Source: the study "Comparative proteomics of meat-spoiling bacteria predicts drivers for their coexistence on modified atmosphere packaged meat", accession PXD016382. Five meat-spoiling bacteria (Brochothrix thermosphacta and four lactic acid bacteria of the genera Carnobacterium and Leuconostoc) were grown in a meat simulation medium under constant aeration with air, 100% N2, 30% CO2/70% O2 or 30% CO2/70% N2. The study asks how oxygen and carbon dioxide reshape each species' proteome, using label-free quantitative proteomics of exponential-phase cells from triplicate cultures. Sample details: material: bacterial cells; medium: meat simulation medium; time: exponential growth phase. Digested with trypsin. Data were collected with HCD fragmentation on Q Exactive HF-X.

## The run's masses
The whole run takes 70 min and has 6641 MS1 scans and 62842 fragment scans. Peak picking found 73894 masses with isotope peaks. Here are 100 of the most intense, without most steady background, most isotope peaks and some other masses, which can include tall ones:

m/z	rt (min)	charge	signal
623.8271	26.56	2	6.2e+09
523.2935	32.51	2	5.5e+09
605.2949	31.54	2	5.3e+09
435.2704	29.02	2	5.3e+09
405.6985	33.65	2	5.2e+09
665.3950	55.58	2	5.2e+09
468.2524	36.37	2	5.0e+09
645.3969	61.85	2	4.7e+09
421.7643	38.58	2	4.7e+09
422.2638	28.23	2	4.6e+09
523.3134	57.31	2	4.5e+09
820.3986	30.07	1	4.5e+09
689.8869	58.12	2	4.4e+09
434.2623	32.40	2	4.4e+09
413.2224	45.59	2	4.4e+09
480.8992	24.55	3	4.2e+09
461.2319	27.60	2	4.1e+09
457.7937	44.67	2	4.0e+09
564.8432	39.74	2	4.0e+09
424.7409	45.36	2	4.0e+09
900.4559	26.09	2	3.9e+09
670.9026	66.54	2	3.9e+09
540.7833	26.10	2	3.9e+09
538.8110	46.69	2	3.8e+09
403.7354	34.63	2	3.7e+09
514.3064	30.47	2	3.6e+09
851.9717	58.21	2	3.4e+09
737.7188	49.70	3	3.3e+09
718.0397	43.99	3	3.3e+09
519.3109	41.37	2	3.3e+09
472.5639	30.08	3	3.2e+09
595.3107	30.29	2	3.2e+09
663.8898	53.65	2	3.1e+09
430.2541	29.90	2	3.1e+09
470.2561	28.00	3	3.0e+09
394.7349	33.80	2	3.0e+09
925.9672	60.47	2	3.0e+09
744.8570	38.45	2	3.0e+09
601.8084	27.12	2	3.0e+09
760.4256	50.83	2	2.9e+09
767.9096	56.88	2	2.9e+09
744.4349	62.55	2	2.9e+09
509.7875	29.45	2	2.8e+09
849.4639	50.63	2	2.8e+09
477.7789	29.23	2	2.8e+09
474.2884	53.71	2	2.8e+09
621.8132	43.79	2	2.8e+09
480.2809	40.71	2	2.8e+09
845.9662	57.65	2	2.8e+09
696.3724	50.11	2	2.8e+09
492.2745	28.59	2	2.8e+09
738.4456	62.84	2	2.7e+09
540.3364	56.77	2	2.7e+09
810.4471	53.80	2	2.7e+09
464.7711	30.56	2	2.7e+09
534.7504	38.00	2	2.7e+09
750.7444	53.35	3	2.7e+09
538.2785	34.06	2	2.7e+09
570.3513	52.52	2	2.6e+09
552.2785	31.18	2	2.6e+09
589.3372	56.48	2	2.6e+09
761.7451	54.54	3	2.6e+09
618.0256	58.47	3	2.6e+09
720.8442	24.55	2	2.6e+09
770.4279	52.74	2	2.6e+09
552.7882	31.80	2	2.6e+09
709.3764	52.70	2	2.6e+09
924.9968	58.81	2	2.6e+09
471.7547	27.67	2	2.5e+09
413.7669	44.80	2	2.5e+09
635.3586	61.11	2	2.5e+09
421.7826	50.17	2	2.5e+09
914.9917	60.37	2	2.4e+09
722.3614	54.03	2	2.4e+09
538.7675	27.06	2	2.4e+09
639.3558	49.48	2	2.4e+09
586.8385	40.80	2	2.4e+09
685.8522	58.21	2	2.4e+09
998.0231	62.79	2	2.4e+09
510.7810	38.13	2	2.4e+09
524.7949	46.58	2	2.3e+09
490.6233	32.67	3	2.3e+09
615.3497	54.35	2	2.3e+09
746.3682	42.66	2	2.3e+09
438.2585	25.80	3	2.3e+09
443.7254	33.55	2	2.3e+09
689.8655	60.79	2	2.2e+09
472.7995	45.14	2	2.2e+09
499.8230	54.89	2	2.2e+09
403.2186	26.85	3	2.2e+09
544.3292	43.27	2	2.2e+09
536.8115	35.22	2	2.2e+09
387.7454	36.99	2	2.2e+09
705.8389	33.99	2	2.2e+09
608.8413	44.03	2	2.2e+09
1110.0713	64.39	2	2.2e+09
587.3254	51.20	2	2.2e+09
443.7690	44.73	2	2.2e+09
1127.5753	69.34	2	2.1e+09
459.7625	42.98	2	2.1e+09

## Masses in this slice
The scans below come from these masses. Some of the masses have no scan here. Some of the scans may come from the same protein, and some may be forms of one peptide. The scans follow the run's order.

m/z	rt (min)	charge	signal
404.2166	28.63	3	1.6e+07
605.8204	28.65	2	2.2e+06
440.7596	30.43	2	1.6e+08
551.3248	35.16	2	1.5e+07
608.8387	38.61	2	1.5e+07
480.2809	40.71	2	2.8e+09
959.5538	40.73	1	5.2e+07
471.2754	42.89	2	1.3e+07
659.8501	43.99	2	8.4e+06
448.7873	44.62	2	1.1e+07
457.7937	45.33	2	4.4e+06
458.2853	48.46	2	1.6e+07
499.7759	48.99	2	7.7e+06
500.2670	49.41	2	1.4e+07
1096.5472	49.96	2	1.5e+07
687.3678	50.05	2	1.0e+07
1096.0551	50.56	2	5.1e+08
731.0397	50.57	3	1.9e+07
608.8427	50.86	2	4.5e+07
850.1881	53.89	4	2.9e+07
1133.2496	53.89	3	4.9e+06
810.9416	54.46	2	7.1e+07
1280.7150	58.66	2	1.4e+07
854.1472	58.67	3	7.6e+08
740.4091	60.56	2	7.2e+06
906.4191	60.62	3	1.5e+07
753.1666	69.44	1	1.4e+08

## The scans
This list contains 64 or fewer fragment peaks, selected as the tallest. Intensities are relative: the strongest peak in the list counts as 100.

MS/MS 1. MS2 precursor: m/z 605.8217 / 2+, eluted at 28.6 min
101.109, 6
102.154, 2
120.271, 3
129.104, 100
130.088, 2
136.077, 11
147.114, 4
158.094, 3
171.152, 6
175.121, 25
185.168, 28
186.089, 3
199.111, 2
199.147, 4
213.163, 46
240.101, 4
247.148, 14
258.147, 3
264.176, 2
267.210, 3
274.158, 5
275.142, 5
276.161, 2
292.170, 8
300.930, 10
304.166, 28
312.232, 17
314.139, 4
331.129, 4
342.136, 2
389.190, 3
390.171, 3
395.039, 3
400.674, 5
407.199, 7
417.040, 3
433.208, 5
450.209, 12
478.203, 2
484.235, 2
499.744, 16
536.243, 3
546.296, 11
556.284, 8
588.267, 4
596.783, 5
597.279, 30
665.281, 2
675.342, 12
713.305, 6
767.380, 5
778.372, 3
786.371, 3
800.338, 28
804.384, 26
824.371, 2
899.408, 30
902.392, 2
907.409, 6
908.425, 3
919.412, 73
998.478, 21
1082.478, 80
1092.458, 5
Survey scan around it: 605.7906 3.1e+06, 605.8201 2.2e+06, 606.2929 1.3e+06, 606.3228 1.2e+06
Match: VLVVSDNHGDR [99%]
Peak assignments: {"213.163": "b2", "899.408": "y8", "800.338": "y7", "185.168": "a2", "175.121": "y1", "998.478": "y9", "312.232": "b3", "499.744": "y9^2", "450.209": "y8^2", "556.284": "y10^2", "713.305": "y6", "400.674": "y7^2", "158.094": "y1-NH3", "484.235": "y4"}

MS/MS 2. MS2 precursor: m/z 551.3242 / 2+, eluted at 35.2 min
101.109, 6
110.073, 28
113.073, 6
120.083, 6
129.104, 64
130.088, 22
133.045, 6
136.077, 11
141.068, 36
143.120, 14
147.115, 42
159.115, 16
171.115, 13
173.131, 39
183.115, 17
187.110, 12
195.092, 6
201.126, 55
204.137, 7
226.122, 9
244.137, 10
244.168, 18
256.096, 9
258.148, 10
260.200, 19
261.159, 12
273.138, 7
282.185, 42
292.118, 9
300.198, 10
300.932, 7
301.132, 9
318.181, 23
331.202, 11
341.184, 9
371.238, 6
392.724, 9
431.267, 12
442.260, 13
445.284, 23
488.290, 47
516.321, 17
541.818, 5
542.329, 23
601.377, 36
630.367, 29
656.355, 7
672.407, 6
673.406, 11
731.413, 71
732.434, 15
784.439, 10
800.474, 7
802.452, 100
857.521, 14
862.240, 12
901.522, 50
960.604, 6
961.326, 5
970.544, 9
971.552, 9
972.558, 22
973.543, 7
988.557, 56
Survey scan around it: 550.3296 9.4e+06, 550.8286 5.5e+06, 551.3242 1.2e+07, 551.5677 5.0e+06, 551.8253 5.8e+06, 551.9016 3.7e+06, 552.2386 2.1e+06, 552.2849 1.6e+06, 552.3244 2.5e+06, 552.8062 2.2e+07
Match: ISVATNAGQIK [99%]
Peak assignments: {"802.452": "y8", "731.413": "y7", "129.104": "y1-H2O", "988.557": "y10", "201.126": "b2", "901.522": "y9", "147.115": "y1", "282.185": "b3-H2O", "173.131": "a2", "630.367": "y6", "445.284": "y4", "130.088": "y1-NH3", "260.200": "y2", "183.115": "b2-H2O", "516.321": "y5", "159.115": "internal SV-CO", "143.120": "internal VA-CO", "171.115": "internal VA", "442.260": "y9-H2O^2", "187.110": "internal SV", "784.439": "y8-H2O", "300.198": "b3", "258.148": "internal SVA", "971.552": "y10-H2O M+1", "392.724": "y8-H2O^2", "970.544": "y10-H2O", "371.238": "b4", "101.109": "immonium K"}

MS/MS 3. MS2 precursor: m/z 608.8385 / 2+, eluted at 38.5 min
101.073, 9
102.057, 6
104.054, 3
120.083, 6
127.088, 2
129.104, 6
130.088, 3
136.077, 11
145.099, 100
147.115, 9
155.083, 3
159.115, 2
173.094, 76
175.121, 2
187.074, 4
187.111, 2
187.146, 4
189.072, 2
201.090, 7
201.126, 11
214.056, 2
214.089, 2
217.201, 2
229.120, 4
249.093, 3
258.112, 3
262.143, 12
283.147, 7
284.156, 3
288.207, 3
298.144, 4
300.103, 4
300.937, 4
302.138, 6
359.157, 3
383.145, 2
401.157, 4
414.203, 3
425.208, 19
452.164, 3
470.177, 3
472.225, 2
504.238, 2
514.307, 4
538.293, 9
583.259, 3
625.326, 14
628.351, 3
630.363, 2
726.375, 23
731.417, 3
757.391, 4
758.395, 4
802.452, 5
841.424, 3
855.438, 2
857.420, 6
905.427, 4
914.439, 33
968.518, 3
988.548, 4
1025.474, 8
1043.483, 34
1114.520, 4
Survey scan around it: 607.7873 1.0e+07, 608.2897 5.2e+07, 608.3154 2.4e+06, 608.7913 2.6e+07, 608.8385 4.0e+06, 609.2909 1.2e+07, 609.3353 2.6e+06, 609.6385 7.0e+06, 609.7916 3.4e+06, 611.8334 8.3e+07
Relative to scan 2, this peptide measures about 115.03 Da heavier. The peaks in common include scan 2's y1, y6, y7, y8 and y10.
Match: DISVATNAGQIK [80%]; anything else [20%]
Peak assignments: {"201.126": "a2", "101.073": "immonium Q", "147.115": "y1", "129.104": "y1-H2O", "802.452": "y8", "988.548": "y10", "298.144": "b3-H2O", "229.120": "b2", "731.417": "y7", "130.088": "y1-NH3", "630.363": "y6"}

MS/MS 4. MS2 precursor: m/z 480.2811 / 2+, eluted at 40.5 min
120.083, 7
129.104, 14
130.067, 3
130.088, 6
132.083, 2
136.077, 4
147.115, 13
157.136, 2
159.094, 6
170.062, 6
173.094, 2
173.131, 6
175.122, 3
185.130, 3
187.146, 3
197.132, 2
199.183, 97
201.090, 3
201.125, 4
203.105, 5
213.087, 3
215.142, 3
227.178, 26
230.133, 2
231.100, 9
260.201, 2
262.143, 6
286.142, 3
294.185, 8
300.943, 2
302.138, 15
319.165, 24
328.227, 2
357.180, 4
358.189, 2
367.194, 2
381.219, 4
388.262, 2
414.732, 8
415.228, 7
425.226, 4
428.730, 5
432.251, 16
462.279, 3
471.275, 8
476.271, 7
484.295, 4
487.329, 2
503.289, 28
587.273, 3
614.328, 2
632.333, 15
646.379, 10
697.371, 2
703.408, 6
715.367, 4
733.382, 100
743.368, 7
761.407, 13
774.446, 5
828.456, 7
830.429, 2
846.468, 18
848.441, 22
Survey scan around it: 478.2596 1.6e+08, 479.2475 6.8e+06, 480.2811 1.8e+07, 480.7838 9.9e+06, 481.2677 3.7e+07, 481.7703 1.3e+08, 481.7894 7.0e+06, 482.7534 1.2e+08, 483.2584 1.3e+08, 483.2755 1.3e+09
Match: LLTEALGDK [99%]
Peak assignments: {"733.382": "y7", "199.183": "a2", "503.289": "y5", "227.178": "b2", "319.165": "y3", "846.468": "y8", "432.251": "y4", "302.138": "y3-NH3", "632.333": "y6", "129.104": "y1-H2O", "147.115": "y1", "231.100": "internal TE", "471.275": "prec-H2O^2", "414.732": "y8-H2O^2", "415.228": "y4-NH3", "828.456": "y8-H2O", "262.143": "y2", "130.088": "y1-NH3", "203.105": "internal TE-CO", "357.180": "internal ALGD", "715.367": "y7-H2O", "215.142": "internal LT", "286.142": "internal LGD", "201.090": "internal EA", "185.130": "internal AL", "187.146": "internal LT-CO", "614.328": "y6-H2O", "358.189": "y7-H2O^2", "328.227": "b3", "367.194": "y7^2", "173.094": "internal EA-CO", "157.136": "internal AL-CO", "197.132": "internal LT-H2O"}

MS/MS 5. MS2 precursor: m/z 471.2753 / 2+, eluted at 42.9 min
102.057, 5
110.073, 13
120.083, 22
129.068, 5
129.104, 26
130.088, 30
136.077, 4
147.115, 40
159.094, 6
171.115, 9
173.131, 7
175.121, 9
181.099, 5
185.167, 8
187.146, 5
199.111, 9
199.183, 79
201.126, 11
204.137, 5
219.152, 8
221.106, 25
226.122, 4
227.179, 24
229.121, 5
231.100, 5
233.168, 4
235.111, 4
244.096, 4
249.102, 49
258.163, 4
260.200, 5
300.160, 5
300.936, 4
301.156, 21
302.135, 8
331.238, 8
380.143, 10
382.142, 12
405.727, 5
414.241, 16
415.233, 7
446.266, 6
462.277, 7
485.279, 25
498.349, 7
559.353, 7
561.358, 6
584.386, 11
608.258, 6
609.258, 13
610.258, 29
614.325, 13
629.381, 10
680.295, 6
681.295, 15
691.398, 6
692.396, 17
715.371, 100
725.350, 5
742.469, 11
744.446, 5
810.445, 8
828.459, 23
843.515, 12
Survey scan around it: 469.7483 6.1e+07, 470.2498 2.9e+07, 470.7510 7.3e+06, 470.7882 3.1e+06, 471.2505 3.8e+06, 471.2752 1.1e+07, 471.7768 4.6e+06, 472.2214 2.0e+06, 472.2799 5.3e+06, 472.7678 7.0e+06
Against scan 4, this peptide measures about 18.01 Da lighter. Shared peaks include that scan's b2 and y1. Shifted by that mass: scan 4's y3 to 301.156, y4 to 414.241, y5 to 485.279, y6 to 614.325, y7 to 715.371.
Match: LLTEALGD(-18.01)K [90%]
Peak assignments: {"715.371": "y7", "199.183": "a2", "147.115": "y1", "130.088": "y1-NH3", "129.104": "y1-H2O", "485.279": "y5", "227.179": "b2", "828.459": "y8", "301.156": "y3", "414.241": "y4", "614.325": "y6", "171.115": "internal LG", "199.111": "y4-NH3^2", "810.445": "y8-H2O", "405.727": "y8-H2O^2", "231.100": "internal TE", "102.057": "immonium E", "226.122": "y2-H2O"}

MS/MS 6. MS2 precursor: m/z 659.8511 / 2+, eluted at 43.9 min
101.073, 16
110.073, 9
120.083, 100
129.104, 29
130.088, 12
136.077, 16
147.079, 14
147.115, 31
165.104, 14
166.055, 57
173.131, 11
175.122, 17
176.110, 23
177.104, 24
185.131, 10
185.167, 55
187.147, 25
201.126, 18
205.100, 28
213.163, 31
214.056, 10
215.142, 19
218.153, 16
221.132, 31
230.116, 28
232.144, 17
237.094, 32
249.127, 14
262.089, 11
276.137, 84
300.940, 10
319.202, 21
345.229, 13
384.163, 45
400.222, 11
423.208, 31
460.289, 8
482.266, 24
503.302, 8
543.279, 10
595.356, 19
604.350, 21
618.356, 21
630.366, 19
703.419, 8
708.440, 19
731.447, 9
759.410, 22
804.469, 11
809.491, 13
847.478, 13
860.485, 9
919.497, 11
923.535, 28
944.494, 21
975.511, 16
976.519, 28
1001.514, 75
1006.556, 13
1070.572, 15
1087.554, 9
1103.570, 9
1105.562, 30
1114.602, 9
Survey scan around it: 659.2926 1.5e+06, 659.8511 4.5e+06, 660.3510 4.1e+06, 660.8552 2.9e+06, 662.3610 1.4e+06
Match: FTM(+15.99)NTLLYTAK [99%]
Peak assignments: {"120.083": "immonium F", "147.115": "y1", "221.132": "a2", "129.104": "y1-H2O", "923.535": "y8", "482.266": "y4", "319.202": "y3", "595.356": "y5", "708.440": "y6", "201.126": "y2-NH3", "136.077": "immonium Y", "218.153": "y2", "1070.572": "y9", "249.127": "b2", "809.491": "y7", "130.088": "y1-NH3"}

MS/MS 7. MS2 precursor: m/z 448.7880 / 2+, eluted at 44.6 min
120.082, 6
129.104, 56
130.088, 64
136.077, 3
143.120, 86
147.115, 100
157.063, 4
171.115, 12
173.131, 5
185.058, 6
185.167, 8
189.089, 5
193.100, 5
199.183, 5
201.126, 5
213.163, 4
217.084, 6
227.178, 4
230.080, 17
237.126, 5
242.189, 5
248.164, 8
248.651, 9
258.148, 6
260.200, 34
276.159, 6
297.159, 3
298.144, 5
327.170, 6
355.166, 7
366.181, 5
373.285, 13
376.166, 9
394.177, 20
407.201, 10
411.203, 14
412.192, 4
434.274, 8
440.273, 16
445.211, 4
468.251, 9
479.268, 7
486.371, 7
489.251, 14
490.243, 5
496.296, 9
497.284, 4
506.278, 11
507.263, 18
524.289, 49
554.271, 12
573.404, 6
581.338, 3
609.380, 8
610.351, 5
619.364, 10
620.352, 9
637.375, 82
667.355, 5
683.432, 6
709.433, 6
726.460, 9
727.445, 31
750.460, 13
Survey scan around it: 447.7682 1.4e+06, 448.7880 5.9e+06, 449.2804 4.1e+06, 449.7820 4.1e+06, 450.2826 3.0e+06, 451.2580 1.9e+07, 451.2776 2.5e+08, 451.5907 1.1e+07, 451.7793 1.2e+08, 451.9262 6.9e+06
Match: GIGNS(-18.01)ILIK [40%]; anything else [60%]
Peak assignments: {"147.115": "y1", "143.120": "a2", "637.375": "b7", "130.088": "y1-NH3", "129.104": "y1-H2O", "524.289": "b6", "260.200": "y2", "394.177": "b5-NH3", "507.263": "b6-NH3", "440.273": "prec-NH3^2", "411.203": "b5", "750.460": "b8", "373.285": "y3", "171.115": "b2", "506.278": "b6-H2O", "619.364": "b7-H2O", "726.460": "y7", "620.352": "b7-NH3", "496.296": "a6", "609.380": "a7", "486.371": "y4", "709.433": "y7-NH3", "242.189": "y2-H2O", "199.183": "internal IL-CO", "227.178": "internal IL", "297.159": "internal NS(-18.01)I"}

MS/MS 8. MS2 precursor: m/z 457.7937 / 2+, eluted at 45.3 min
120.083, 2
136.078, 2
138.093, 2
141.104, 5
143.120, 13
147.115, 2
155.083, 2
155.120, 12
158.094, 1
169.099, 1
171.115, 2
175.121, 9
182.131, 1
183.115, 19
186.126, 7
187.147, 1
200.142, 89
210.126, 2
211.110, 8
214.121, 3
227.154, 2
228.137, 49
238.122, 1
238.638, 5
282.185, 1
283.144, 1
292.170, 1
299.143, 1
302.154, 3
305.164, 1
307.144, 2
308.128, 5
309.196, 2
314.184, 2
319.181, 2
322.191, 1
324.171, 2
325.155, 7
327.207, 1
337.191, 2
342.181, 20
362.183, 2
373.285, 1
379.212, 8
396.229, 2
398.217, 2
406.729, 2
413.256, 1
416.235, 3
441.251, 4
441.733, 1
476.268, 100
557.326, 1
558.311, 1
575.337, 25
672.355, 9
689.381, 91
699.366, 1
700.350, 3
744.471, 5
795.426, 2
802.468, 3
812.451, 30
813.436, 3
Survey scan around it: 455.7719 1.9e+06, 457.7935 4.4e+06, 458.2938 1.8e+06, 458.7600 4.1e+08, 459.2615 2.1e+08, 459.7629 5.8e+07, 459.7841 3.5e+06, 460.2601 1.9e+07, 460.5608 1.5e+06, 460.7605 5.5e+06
Match: GIGNSILIK [85%]; anything else [15%]
Peak assignments: {"200.142": "a3", "228.137": "b3", "342.181": "b4", "143.120": "a2", "325.155": "b4-NH3", "744.471": "y7", "324.171": "b4-H2O", "171.115": "b2", "147.115": "y1", "210.126": "b3-H2O", "314.184": "a4", "373.285": "y3"}

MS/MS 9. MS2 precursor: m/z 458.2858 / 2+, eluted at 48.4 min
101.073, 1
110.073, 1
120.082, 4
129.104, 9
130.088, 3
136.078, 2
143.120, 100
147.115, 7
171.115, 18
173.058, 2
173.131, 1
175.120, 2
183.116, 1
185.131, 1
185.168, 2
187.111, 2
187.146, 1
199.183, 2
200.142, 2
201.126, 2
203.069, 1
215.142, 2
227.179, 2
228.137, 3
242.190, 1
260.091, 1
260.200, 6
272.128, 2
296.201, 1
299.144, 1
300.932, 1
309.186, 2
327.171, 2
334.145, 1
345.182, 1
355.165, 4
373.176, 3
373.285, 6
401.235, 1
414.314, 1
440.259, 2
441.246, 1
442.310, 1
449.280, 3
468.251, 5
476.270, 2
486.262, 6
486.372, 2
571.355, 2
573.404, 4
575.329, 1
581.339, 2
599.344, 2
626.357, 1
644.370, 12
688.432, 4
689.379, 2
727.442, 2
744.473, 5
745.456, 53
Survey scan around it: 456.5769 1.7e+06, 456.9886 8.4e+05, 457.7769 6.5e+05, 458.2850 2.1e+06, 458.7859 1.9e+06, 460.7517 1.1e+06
Against scan 8, this peptide measures about 0.98 Da heavier. Shared peaks include scan 8's b2, b3, y1 and y3. Moved by the same mass: that scan's y7 to 745.456.
Match: GIGN(+0.98)SILIK [99%]
Peak assignments: {"143.120": "a2", "745.456": "y7", "171.115": "b2", "129.104": "y1-H2O", "147.115": "y1", "260.200": "y2", "373.285": "y3", "573.404": "y5", "688.432": "y6", "373.176": "internal IGN(+0.98)S", "130.088": "y1-NH3", "449.280": "prec-H2O^2", "228.137": "b3", "200.142": "a3", "201.126": "internal SI", "199.183": "internal IL-CO", "173.058": "internal GN(+0.98)", "227.179": "internal IL", "727.442": "y7-H2O", "486.372": "y4", "173.131": "internal SI-CO", "242.190": "y2-H2O", "183.116": "internal SI-H2O", "203.069": "internal N(+0.98)S", "260.091": "internal GN(+0.98)S"}

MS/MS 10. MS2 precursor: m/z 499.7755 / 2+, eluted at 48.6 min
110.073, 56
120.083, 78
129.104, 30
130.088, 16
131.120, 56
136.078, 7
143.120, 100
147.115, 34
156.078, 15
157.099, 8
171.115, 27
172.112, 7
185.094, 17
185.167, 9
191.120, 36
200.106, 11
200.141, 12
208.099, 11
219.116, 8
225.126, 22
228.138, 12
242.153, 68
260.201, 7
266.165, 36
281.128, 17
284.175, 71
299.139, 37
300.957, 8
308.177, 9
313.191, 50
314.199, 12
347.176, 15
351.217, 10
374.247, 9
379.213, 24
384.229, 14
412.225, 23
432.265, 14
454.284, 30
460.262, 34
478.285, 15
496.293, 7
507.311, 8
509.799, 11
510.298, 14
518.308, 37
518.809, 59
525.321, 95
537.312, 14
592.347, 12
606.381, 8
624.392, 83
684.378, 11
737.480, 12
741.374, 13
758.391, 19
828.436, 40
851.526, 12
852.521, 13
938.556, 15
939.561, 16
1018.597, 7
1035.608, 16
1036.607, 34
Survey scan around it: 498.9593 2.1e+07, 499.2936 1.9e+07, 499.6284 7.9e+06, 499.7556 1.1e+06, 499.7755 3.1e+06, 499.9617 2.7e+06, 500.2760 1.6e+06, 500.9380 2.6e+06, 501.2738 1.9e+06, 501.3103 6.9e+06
Match: GLGSFYNLK [99%]
Peak assignments: {"143.120": "a2", "120.083": "immonium F", "828.436": "y7", "147.115": "y1", "129.104": "y1-H2O", "171.115": "b2", "130.088": "y1-NH3", "537.312": "y4", "228.138": "b3", "200.141": "a3", "684.378": "y5", "374.247": "y3", "260.201": "y2", "136.078": "immonium Y"}
Probable co-eluting peptide: IQAFPSNIVAGIHK, 3+, precursor 498.96. Ions: b2 242.153, y2 284.175, b3 313.191, y4 454.284, b4 460.262, y5 525.321, y6 624.392, y7 737.480, b7 758.391, y8 851.526, y9 938.556, y10 1035.608

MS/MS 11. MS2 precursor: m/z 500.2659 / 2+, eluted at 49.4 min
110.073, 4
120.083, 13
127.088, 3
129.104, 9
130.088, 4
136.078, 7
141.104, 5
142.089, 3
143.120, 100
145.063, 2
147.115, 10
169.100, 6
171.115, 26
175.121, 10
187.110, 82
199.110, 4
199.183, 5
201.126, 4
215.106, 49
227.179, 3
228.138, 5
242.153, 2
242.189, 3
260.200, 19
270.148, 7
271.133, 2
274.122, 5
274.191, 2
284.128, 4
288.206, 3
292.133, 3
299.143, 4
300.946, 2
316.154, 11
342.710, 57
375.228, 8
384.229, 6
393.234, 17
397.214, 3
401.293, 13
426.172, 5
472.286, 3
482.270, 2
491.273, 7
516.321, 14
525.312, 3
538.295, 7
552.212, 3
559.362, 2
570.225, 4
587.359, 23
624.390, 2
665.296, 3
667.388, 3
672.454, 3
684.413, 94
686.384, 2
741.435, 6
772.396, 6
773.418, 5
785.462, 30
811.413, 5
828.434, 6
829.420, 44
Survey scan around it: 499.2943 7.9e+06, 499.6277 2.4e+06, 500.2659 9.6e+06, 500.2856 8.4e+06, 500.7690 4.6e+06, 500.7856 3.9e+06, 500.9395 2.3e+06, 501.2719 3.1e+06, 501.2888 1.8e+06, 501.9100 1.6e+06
Compared with scan 10, this peptide measures about 0.98 Da heavier. Recurring here: that scan's b2, b3, y1 and y2. Moved by the same mass: scan 10's y3 to 375.228, y4 to 538.295, y7 to 829.420.
Match: GLGSFYN(+0.98)LK [99%]
Peak assignments: {"143.120": "a2", "829.420": "y7", "171.115": "b2", "260.200": "y2", "120.083": "immonium F", "147.115": "y1", "129.104": "y1-H2O", "375.228": "y3", "136.078": "immonium Y", "538.295": "y4", "772.396": "y6", "811.413": "y7-H2O", "426.172": "internal FYN(+0.98)", "228.138": "b3", "274.122": "internal GSF-H2O", "130.088": "y1-NH3", "242.189": "y2-H2O", "292.133": "internal GSF"}

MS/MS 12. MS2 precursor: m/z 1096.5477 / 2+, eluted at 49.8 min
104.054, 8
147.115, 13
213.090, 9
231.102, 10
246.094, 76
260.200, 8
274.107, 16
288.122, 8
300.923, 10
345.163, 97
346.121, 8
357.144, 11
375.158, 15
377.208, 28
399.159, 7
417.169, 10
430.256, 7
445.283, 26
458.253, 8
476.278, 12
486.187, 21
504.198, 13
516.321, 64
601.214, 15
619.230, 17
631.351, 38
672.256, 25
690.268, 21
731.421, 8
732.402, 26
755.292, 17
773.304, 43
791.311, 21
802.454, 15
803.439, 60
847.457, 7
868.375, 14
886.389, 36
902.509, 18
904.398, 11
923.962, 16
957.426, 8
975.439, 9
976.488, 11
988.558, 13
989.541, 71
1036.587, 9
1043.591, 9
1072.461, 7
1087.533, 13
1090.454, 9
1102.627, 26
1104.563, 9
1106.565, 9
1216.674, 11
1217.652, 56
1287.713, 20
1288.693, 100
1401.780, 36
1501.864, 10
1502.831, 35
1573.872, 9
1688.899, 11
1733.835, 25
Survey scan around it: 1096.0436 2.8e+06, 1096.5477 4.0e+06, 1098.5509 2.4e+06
Relative to scan 2, the neutral mass is about 1090.45 Da heavier. Recurring here: scan 2's y1, y2, y4 and y5.
Match: SGETEDATIADISVATN(+0.98)AGQIK [99%]
Peak assignments: {"1288.693": "y13", "989.541": "y10", "516.321": "y5", "803.439": "y8", "1217.652": "y12", "773.304": "b8-H2O", "631.351": "y6", "886.389": "b9-H2O", "1401.780": "y14", "1502.831": "y15", "732.402": "y7", "445.283": "y4", "1102.627": "y11", "672.256": "b7-H2O", "791.311": "b8", "486.187": "b5-H2O", "690.268": "b7", "902.509": "y9", "619.230": "b6", "274.107": "b3", "601.214": "b6-H2O", "375.158": "b4", "147.115": "y1", "1087.533": "prec-H2O^2", "504.198": "b5", "1688.899": "y17", "357.144": "b4-H2O", "904.398": "b9", "231.102": "internal ET", "417.169": "internal GETE", "1573.872": "y16", "213.090": "internal ET-H2O", "975.439": "b10", "288.122": "internal GET", "260.200": "y2", "957.426": "b10-H2O", "1072.461": "b11-H2O"}

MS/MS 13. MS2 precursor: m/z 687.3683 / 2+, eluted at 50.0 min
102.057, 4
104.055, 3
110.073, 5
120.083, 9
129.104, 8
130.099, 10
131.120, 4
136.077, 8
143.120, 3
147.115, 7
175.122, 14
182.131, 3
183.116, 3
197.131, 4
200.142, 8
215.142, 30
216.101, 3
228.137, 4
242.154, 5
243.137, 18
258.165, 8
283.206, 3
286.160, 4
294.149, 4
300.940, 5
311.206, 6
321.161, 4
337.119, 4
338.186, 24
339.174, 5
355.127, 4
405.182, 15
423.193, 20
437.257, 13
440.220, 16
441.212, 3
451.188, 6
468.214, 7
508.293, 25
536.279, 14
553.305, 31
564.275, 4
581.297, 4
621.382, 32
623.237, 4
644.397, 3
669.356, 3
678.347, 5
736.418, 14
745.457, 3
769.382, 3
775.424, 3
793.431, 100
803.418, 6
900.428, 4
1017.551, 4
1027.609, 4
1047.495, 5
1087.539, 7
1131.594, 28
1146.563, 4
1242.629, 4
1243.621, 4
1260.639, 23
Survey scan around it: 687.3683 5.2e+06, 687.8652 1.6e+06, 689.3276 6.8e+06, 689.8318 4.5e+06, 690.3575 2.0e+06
Match: IED(-18.01)QLGDLAVYR [90%]
Peak assignments: {"793.431": "y7", "621.382": "y5", "553.305": "a5", "215.142": "a2", "1131.594": "y10", "508.293": "y4", "338.186": "y2", "1260.639": "y11", "243.137": "b2", "440.220": "a4", "175.122": "y1", "437.257": "y3", "136.077": "immonium Y", "468.214": "b4", "451.188": "b4-NH3", "242.154": "internal QL", "1243.621": "y11-NH3", "102.057": "immonium E", "321.161": "y2-NH3", "1017.551": "y9-NH3", "581.297": "b5", "337.119": "internal ED(-18.01)Q-H2O", "355.127": "internal ED(-18.01)Q", "564.275": "b5-NH3", "1242.629": "y11-H2O", "775.424": "y7-H2O"}

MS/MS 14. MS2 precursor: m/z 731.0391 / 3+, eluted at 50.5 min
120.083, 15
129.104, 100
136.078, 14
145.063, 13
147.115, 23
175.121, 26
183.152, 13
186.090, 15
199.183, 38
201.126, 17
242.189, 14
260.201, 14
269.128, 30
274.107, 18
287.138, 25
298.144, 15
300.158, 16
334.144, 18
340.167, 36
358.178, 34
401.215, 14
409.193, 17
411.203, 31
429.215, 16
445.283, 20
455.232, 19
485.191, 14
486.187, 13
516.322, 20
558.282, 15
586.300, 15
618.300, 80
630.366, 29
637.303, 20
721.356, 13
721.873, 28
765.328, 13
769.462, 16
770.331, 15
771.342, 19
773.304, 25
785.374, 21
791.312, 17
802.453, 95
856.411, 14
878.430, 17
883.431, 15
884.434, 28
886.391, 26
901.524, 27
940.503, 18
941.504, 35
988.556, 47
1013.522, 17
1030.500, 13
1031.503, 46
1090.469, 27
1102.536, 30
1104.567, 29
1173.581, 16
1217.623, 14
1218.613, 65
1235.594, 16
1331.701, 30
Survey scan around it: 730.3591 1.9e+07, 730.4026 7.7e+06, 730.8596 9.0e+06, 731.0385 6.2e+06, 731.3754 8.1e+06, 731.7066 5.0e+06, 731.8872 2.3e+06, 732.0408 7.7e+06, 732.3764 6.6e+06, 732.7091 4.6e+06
Against scan 12, the neutral mass is about 0.99 Da lighter. The peaks in common include scan 12's b3, b8, y1, y2, y4 and y5. Moved by the same mass: scan 12's y6 to 630.366, y8 to 802.453, y9 to 901.524, y10 to 988.556.
Match: SGETEDATIADISVATNAGQIK [99%]
Peak assignments: {"129.104": "y1-H2O", "802.453": "y8", "988.556": "y10", "358.178": "internal ATNA", "269.128": "internal ATN-H2O", "630.366": "y6", "1090.469": "b11", "901.524": "y9", "886.391": "b9-H2O", "287.138": "internal ATN", "773.304": "b8-H2O", "147.115": "y1", "445.283": "y4", "516.322": "y5", "274.107": "b3", "791.312": "b8", "300.158": "internal IAD", "260.201": "y2", "242.189": "y2-H2O", "145.063": "b2", "486.187": "b5-H2O"}

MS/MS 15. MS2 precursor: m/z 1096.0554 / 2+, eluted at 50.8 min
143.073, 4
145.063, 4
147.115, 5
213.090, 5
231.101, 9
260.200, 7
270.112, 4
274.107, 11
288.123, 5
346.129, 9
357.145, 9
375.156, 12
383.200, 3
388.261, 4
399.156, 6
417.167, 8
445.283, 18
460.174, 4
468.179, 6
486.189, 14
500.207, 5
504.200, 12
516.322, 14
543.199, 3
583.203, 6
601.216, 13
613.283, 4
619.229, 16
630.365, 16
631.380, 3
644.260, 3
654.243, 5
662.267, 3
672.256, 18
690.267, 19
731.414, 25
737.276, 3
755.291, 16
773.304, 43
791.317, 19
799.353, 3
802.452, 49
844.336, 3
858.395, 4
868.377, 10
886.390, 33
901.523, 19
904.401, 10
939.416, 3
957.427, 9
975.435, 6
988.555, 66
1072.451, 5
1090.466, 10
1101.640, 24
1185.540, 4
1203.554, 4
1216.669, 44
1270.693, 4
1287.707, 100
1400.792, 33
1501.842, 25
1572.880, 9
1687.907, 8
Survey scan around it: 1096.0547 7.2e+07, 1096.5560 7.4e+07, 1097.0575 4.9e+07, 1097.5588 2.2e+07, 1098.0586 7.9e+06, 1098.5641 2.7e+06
The same neutral mass as scan 14, at another charge and at about the same time. Recurring here: scan 14's y1, y2, y4, y5, y6, y8, y9 and y10.
Match: SGETEDATIADISVATNAGQIK [99%]
Peak assignments: {"1287.707": "y13", "988.555": "y10", "802.452": "y8", "1216.669": "y12", "773.304": "b8-H2O", "1400.792": "y14", "886.390": "b9-H2O", "1501.842": "y15", "731.414": "y7", "1101.640": "y11", "901.523": "y9", "690.267": "b7", "791.317": "b8", "672.256": "b7-H2O", "445.283": "y4", "619.229": "b6", "630.365": "y6", "516.322": "y5", "486.189": "b5-H2O", "601.216": "b6-H2O", "375.156": "b4", "504.200": "b5", "274.107": "b3", "1090.466": "b11", "904.401": "b9", "346.129": "internal TED", "357.145": "b4-H2O", "231.101": "internal ET", "1572.880": "y16", "957.427": "b10-H2O", "1687.907": "y17", "417.167": "internal GETE", "260.200": "y2", "975.435": "b10", "213.090": "internal ET-H2O", "1072.451": "b11-H2O", "288.123": "internal GET", "147.115": "y1", "1185.540": "b12-H2O", "270.112": "internal GET-H2O", "388.261": "y3", "1203.554": "b12", "145.063": "b2", "662.267": "a7"}

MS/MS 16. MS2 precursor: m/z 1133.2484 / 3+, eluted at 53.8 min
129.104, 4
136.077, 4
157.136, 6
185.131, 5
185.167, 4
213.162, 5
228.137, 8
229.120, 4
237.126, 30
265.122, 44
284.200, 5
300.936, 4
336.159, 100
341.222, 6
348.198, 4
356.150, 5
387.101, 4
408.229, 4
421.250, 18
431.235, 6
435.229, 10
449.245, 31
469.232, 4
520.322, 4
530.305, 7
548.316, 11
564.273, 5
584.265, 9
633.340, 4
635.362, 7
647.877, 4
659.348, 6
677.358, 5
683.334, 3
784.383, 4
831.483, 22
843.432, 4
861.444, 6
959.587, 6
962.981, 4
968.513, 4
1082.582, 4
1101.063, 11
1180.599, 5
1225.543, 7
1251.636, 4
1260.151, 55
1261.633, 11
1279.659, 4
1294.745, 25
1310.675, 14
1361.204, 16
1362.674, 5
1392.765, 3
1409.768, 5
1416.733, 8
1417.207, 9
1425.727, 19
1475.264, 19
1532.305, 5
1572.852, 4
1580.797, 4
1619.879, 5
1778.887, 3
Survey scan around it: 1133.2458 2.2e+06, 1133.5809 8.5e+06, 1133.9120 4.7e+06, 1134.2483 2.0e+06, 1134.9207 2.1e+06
Match: TYAIVETTPEEIDVTYYDPTHKPVGGLNFK [90%]
Peak assignments: {"336.159": "b3", "1260.151": "y22^2", "265.122": "b2", "449.245": "b4", "237.126": "a2", "1294.745": "y12", "831.483": "y8", "1425.727": "y25^2", "421.250": "a4", "1310.675": "y23^2", "548.316": "b5", "1417.207": "y25-NH3^2", "584.265": "internal PEEID", "228.137": "internal LN", "635.362": "y6", "530.305": "b5-H2O", "659.348": "b6-H2O", "861.444": "b8-H2O", "157.136": "internal AI-CO", "431.235": "b4-H2O", "959.587": "y9", "185.131": "internal AI", "356.150": "internal PEE", "1409.768": "y13", "677.358": "b6", "284.200": "internal AIV", "213.162": "internal IV", "968.513": "y17^2", "136.077": "immonium Y", "408.229": "y3", "520.322": "a5", "229.120": "internal VE", "647.877": "y12^2", "348.198": "internal YAI", "1251.636": "y22-NH3^2", "129.104": "y1-H2O", "469.232": "internal PEEI", "185.167": "internal IV-CO", "683.334": "internal PEEIDV"}

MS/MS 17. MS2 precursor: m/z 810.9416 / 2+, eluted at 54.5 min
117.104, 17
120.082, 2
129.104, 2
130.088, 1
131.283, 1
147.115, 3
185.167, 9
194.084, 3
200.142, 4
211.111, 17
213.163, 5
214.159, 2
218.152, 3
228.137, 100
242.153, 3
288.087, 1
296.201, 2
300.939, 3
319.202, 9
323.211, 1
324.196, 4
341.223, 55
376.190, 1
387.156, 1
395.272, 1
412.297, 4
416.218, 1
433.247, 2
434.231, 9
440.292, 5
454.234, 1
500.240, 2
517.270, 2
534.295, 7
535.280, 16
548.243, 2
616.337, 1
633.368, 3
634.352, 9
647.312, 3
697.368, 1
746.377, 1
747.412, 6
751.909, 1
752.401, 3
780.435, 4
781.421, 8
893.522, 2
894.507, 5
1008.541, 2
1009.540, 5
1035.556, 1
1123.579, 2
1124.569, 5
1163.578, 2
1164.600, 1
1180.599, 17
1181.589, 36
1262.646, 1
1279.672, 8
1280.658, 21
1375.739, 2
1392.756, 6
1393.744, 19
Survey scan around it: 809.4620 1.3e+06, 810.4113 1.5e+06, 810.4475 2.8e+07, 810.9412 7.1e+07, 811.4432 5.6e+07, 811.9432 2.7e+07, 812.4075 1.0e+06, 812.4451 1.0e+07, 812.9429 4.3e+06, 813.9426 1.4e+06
Match: VQLVGDDLFVTN(+0.98)TAK [98%]
Peak assignments: {"228.137": "b2", "341.223": "b3", "1181.589": "y11", "1280.658": "y12", "1393.744": "y13", "211.111": "b2-NH3", "535.280": "y5", "434.231": "y4", "319.202": "y3", "185.167": "internal LV-CO", "634.352": "y6", "781.421": "y7", "1009.540": "y9", "213.163": "internal LV", "440.292": "b4", "894.507": "y8", "1124.569": "y10", "324.196": "b3-NH3", "200.142": "a2", "412.297": "a4", "242.153": "internal QL", "218.152": "y2", "752.401": "y14-H2O^2", "147.115": "y1", "1163.578": "y11-H2O", "214.159": "internal QL-CO", "517.270": "y5-H2O", "1375.739": "y13-H2O", "129.104": "y1-H2O", "120.082": "immonium F", "323.211": "b3-H2O", "416.218": "y4-H2O", "376.190": "internal DLF", "387.156": "internal VGDD", "130.088": "y1-NH3", "1262.646": "y12-H2O", "288.087": "internal GDD", "697.368": "y13^2", "616.337": "y6-H2O"}

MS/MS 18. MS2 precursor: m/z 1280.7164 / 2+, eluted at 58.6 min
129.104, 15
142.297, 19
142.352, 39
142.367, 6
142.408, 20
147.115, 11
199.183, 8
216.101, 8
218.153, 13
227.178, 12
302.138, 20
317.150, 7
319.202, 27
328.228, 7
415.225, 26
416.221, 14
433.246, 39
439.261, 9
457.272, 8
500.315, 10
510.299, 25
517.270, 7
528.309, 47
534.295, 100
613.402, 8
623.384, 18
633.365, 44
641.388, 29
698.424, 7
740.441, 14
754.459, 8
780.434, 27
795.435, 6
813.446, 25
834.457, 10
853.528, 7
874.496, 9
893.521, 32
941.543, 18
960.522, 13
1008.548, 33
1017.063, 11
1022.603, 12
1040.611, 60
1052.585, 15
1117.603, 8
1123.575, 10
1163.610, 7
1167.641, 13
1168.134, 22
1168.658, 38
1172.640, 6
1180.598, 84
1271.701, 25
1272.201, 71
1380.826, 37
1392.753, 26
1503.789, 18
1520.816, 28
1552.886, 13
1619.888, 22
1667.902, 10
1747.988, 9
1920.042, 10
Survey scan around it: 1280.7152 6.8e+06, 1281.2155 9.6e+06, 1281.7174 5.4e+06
Relative to scan 4, this peptide measures about 1600.87 Da heavier. Recurring here: scan 4's b2, b3 and y1. Shifted by that mass: that scan's y3 to 1920.042 (y18 here).
Match: LLTEALGDKVQLVGDDLFVTNTAK [99%]
Peak assignments: {"534.295": "y5", "1180.598": "y11", "1272.201": "prec-NH3^2", "1040.611": "b10", "528.309": "b5", "633.365": "y6", "433.246": "y4", "1380.826": "b13", "1008.548": "y9", "893.521": "y8", "641.388": "b6", "1520.816": "y14", "319.202": "y3", "780.434": "y7", "415.225": "internal LTEA", "1392.753": "y13", "510.299": "b5-H2O", "813.446": "b8", "1271.701": "prec-H2O^2", "1619.888": "y15", "302.138": "internal TEA", "623.384": "b6-H2O", "941.543": "b9", "1503.789": "y14-NH3", "129.104": "y1-H2O", "1052.585": "y20^2", "416.221": "y4-NH3", "218.153": "y2", "1552.886": "b15", "960.522": "y18^2", "227.178": "b2", "1022.603": "b10-H2O", "147.115": "y1", "1017.063": "y19^2", "500.315": "a5", "1667.902": "b16", "1123.575": "y10", "1920.042": "y18", "834.457": "b16^2", "439.261": "b4-H2O", "1747.988": "y16", "874.496": "y16^2", "457.272": "b4", "613.402": "a6", "216.101": "internal TN", "199.183": "a2", "317.150": "internal TNT", "698.424": "b7", "517.270": "y5-NH3", "328.228": "b3", "795.435": "b8-H2O"}

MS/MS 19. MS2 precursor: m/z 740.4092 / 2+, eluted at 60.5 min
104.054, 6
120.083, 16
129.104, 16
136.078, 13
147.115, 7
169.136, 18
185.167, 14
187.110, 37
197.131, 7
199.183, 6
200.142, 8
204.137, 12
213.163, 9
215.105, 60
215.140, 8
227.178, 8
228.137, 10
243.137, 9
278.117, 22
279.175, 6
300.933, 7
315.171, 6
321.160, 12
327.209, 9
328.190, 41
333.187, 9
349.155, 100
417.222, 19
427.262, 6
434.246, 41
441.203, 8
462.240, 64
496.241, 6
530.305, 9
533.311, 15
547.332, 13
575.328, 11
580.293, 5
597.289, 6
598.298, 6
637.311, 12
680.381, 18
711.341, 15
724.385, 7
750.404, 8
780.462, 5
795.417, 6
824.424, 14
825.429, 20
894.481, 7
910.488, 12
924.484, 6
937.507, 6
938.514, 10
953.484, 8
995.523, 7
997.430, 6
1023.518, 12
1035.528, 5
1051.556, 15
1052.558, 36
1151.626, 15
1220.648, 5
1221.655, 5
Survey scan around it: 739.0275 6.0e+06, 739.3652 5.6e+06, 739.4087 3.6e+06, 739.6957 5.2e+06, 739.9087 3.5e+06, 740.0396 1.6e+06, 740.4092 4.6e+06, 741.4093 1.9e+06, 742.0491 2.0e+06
Match: DVLVDLINTYEGK at M+1 [90%]
Peak assignments: {"215.105": "b2", "328.190": "b3", "187.110": "a2", "825.429": "y7 M+1", "129.104": "y1-H2O", "711.341": "y6", "824.424": "y7", "136.078": "immonium Y", "204.137": "y2", "938.514": "y8 M+1", "147.115": "y1", "315.171": "y3-H2O", "937.507": "y8", "598.298": "y5 M+1", "496.241": "y4", "427.262": "b4", "597.289": "y5", "1035.528": "y9-NH3"}

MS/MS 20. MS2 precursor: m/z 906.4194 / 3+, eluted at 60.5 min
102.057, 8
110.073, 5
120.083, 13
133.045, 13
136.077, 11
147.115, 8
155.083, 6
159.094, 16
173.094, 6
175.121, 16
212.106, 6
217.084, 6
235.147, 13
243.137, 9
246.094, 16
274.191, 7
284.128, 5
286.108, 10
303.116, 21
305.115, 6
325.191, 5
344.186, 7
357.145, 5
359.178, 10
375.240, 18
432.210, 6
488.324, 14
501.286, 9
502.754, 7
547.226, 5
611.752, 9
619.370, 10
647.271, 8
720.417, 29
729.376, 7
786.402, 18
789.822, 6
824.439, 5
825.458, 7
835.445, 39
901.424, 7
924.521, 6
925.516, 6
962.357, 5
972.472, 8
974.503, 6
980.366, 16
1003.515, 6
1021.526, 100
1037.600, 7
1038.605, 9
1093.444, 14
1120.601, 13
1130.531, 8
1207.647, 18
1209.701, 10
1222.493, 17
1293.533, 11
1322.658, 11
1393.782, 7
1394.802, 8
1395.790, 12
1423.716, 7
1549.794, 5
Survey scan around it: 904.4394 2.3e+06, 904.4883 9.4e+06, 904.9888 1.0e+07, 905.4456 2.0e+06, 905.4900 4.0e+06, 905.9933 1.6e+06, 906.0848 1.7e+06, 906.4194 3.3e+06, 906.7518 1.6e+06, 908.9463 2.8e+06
Match: FFHC(+57.02)GDSELEATDSVWDTMLTVR at M+1 [99%]
Peak assignments: {"1021.526": "y8", "835.445": "y7", "720.417": "y6", "375.240": "y3", "1207.647": "y10", "1222.493": "b10", "175.121": "y1", "980.366": "b8", "159.094": "immonium W", "1093.444": "b9", "488.324": "y4", "120.083": "immonium F", "1120.601": "y9", "133.045": "immonium C(cam)", "1293.533": "b11", "1322.658": "y11", "619.370": "y5", "611.752": "b10^2", "243.137": "internal EL", "647.271": "b11^2", "102.057": "immonium E", "274.191": "y2", "502.754": "y8-NH3^2", "1423.716": "y12", "217.084": "internal SE", "789.822": "b14-H2O^2", "432.210": "b3", "173.094": "internal AT", "155.083": "internal AT-H2O", "1003.515": "y8-H2O", "547.226": "b9^2", "110.073": "immonium H", "962.357": "b8-H2O"}

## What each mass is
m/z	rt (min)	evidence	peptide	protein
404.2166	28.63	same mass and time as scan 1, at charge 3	VLVVSDNHGDR	Phosphoesterase (A0AAW9JRY5)
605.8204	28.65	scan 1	VLVVSDNHGDR	Phosphoesterase (A0AAW9JRY5)
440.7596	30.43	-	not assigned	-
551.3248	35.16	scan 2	ISVATNAGQIK	eno
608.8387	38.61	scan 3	DISVATNAGQIK (uncertain)	eno, if the peptide is right
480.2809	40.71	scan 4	LLTEALGDK	eno
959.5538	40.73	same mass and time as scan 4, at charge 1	LLTEALGDK	eno
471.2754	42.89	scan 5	LLTEALGD(-18.01)K	eno
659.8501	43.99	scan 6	FTM(+15.99)NTLLYTAK	Phosphoesterase (A0AAW9JRY5)
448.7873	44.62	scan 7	GIGNS(-18.01)ILIK (only a guess)	eno, if the peptide is right
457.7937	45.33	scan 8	GIGNSILIK	eno
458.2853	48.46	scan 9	GIGN(+0.98)SILIK	eno
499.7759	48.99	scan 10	GLGSFYNLK	eno
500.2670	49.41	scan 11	GLGSFYN(+0.98)LK	eno
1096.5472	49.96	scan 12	SGETEDATIADISVATN(+0.98)AGQIK	eno
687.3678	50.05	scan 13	IED(-18.01)QLGDLAVYR	eno
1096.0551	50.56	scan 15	SGETEDATIADISVATNAGQIK	eno
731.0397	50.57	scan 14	SGETEDATIADISVATNAGQIK	eno
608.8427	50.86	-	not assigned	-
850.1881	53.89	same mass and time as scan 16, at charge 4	TYAIVETTPEEIDVTYYDPTHKPVGGLNFK	Phosphoesterase (A0AAW9JRY5)
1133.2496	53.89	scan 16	TYAIVETTPEEIDVTYYDPTHKPVGGLNFK	Phosphoesterase (A0AAW9JRY5)
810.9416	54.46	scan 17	VQLVGDDLFVTN(+0.98)TAK	eno
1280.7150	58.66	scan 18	LLTEALGDKVQLVGDDLFVTNTAK	eno
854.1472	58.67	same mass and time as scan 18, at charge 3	LLTEALGDKVQLVGDDLFVTNTAK	eno
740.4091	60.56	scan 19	DVLVDLINTYEGK at M+1	Phosphoesterase (A0AAW9JRY5)
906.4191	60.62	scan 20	FFHC(+57.02)GDSELEATDSVWDTMLTVR at M+1	Phosphoesterase (A0AAW9JRY5)
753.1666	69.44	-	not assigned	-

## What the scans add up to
- Scans 1, 6, 16, 19 and 20: 5 peptides of Phosphoesterase (RAK27_06850, A0AAW9JRY5). These scans cover residues 3-26, 30-52, 86-96 and 139-168 of its 171 residues.
- Scans 2, 4, 5, 8, 9, 10, 11, 12, 13, 14, 15, 17 and 18: 8 peptides of Enolase (eno, A0AAW9JYH5). These scans cover residues 303-326, 334-342, 372-393 and 412-432 of its 434 residues. Scans 3 and 7 may belong here too.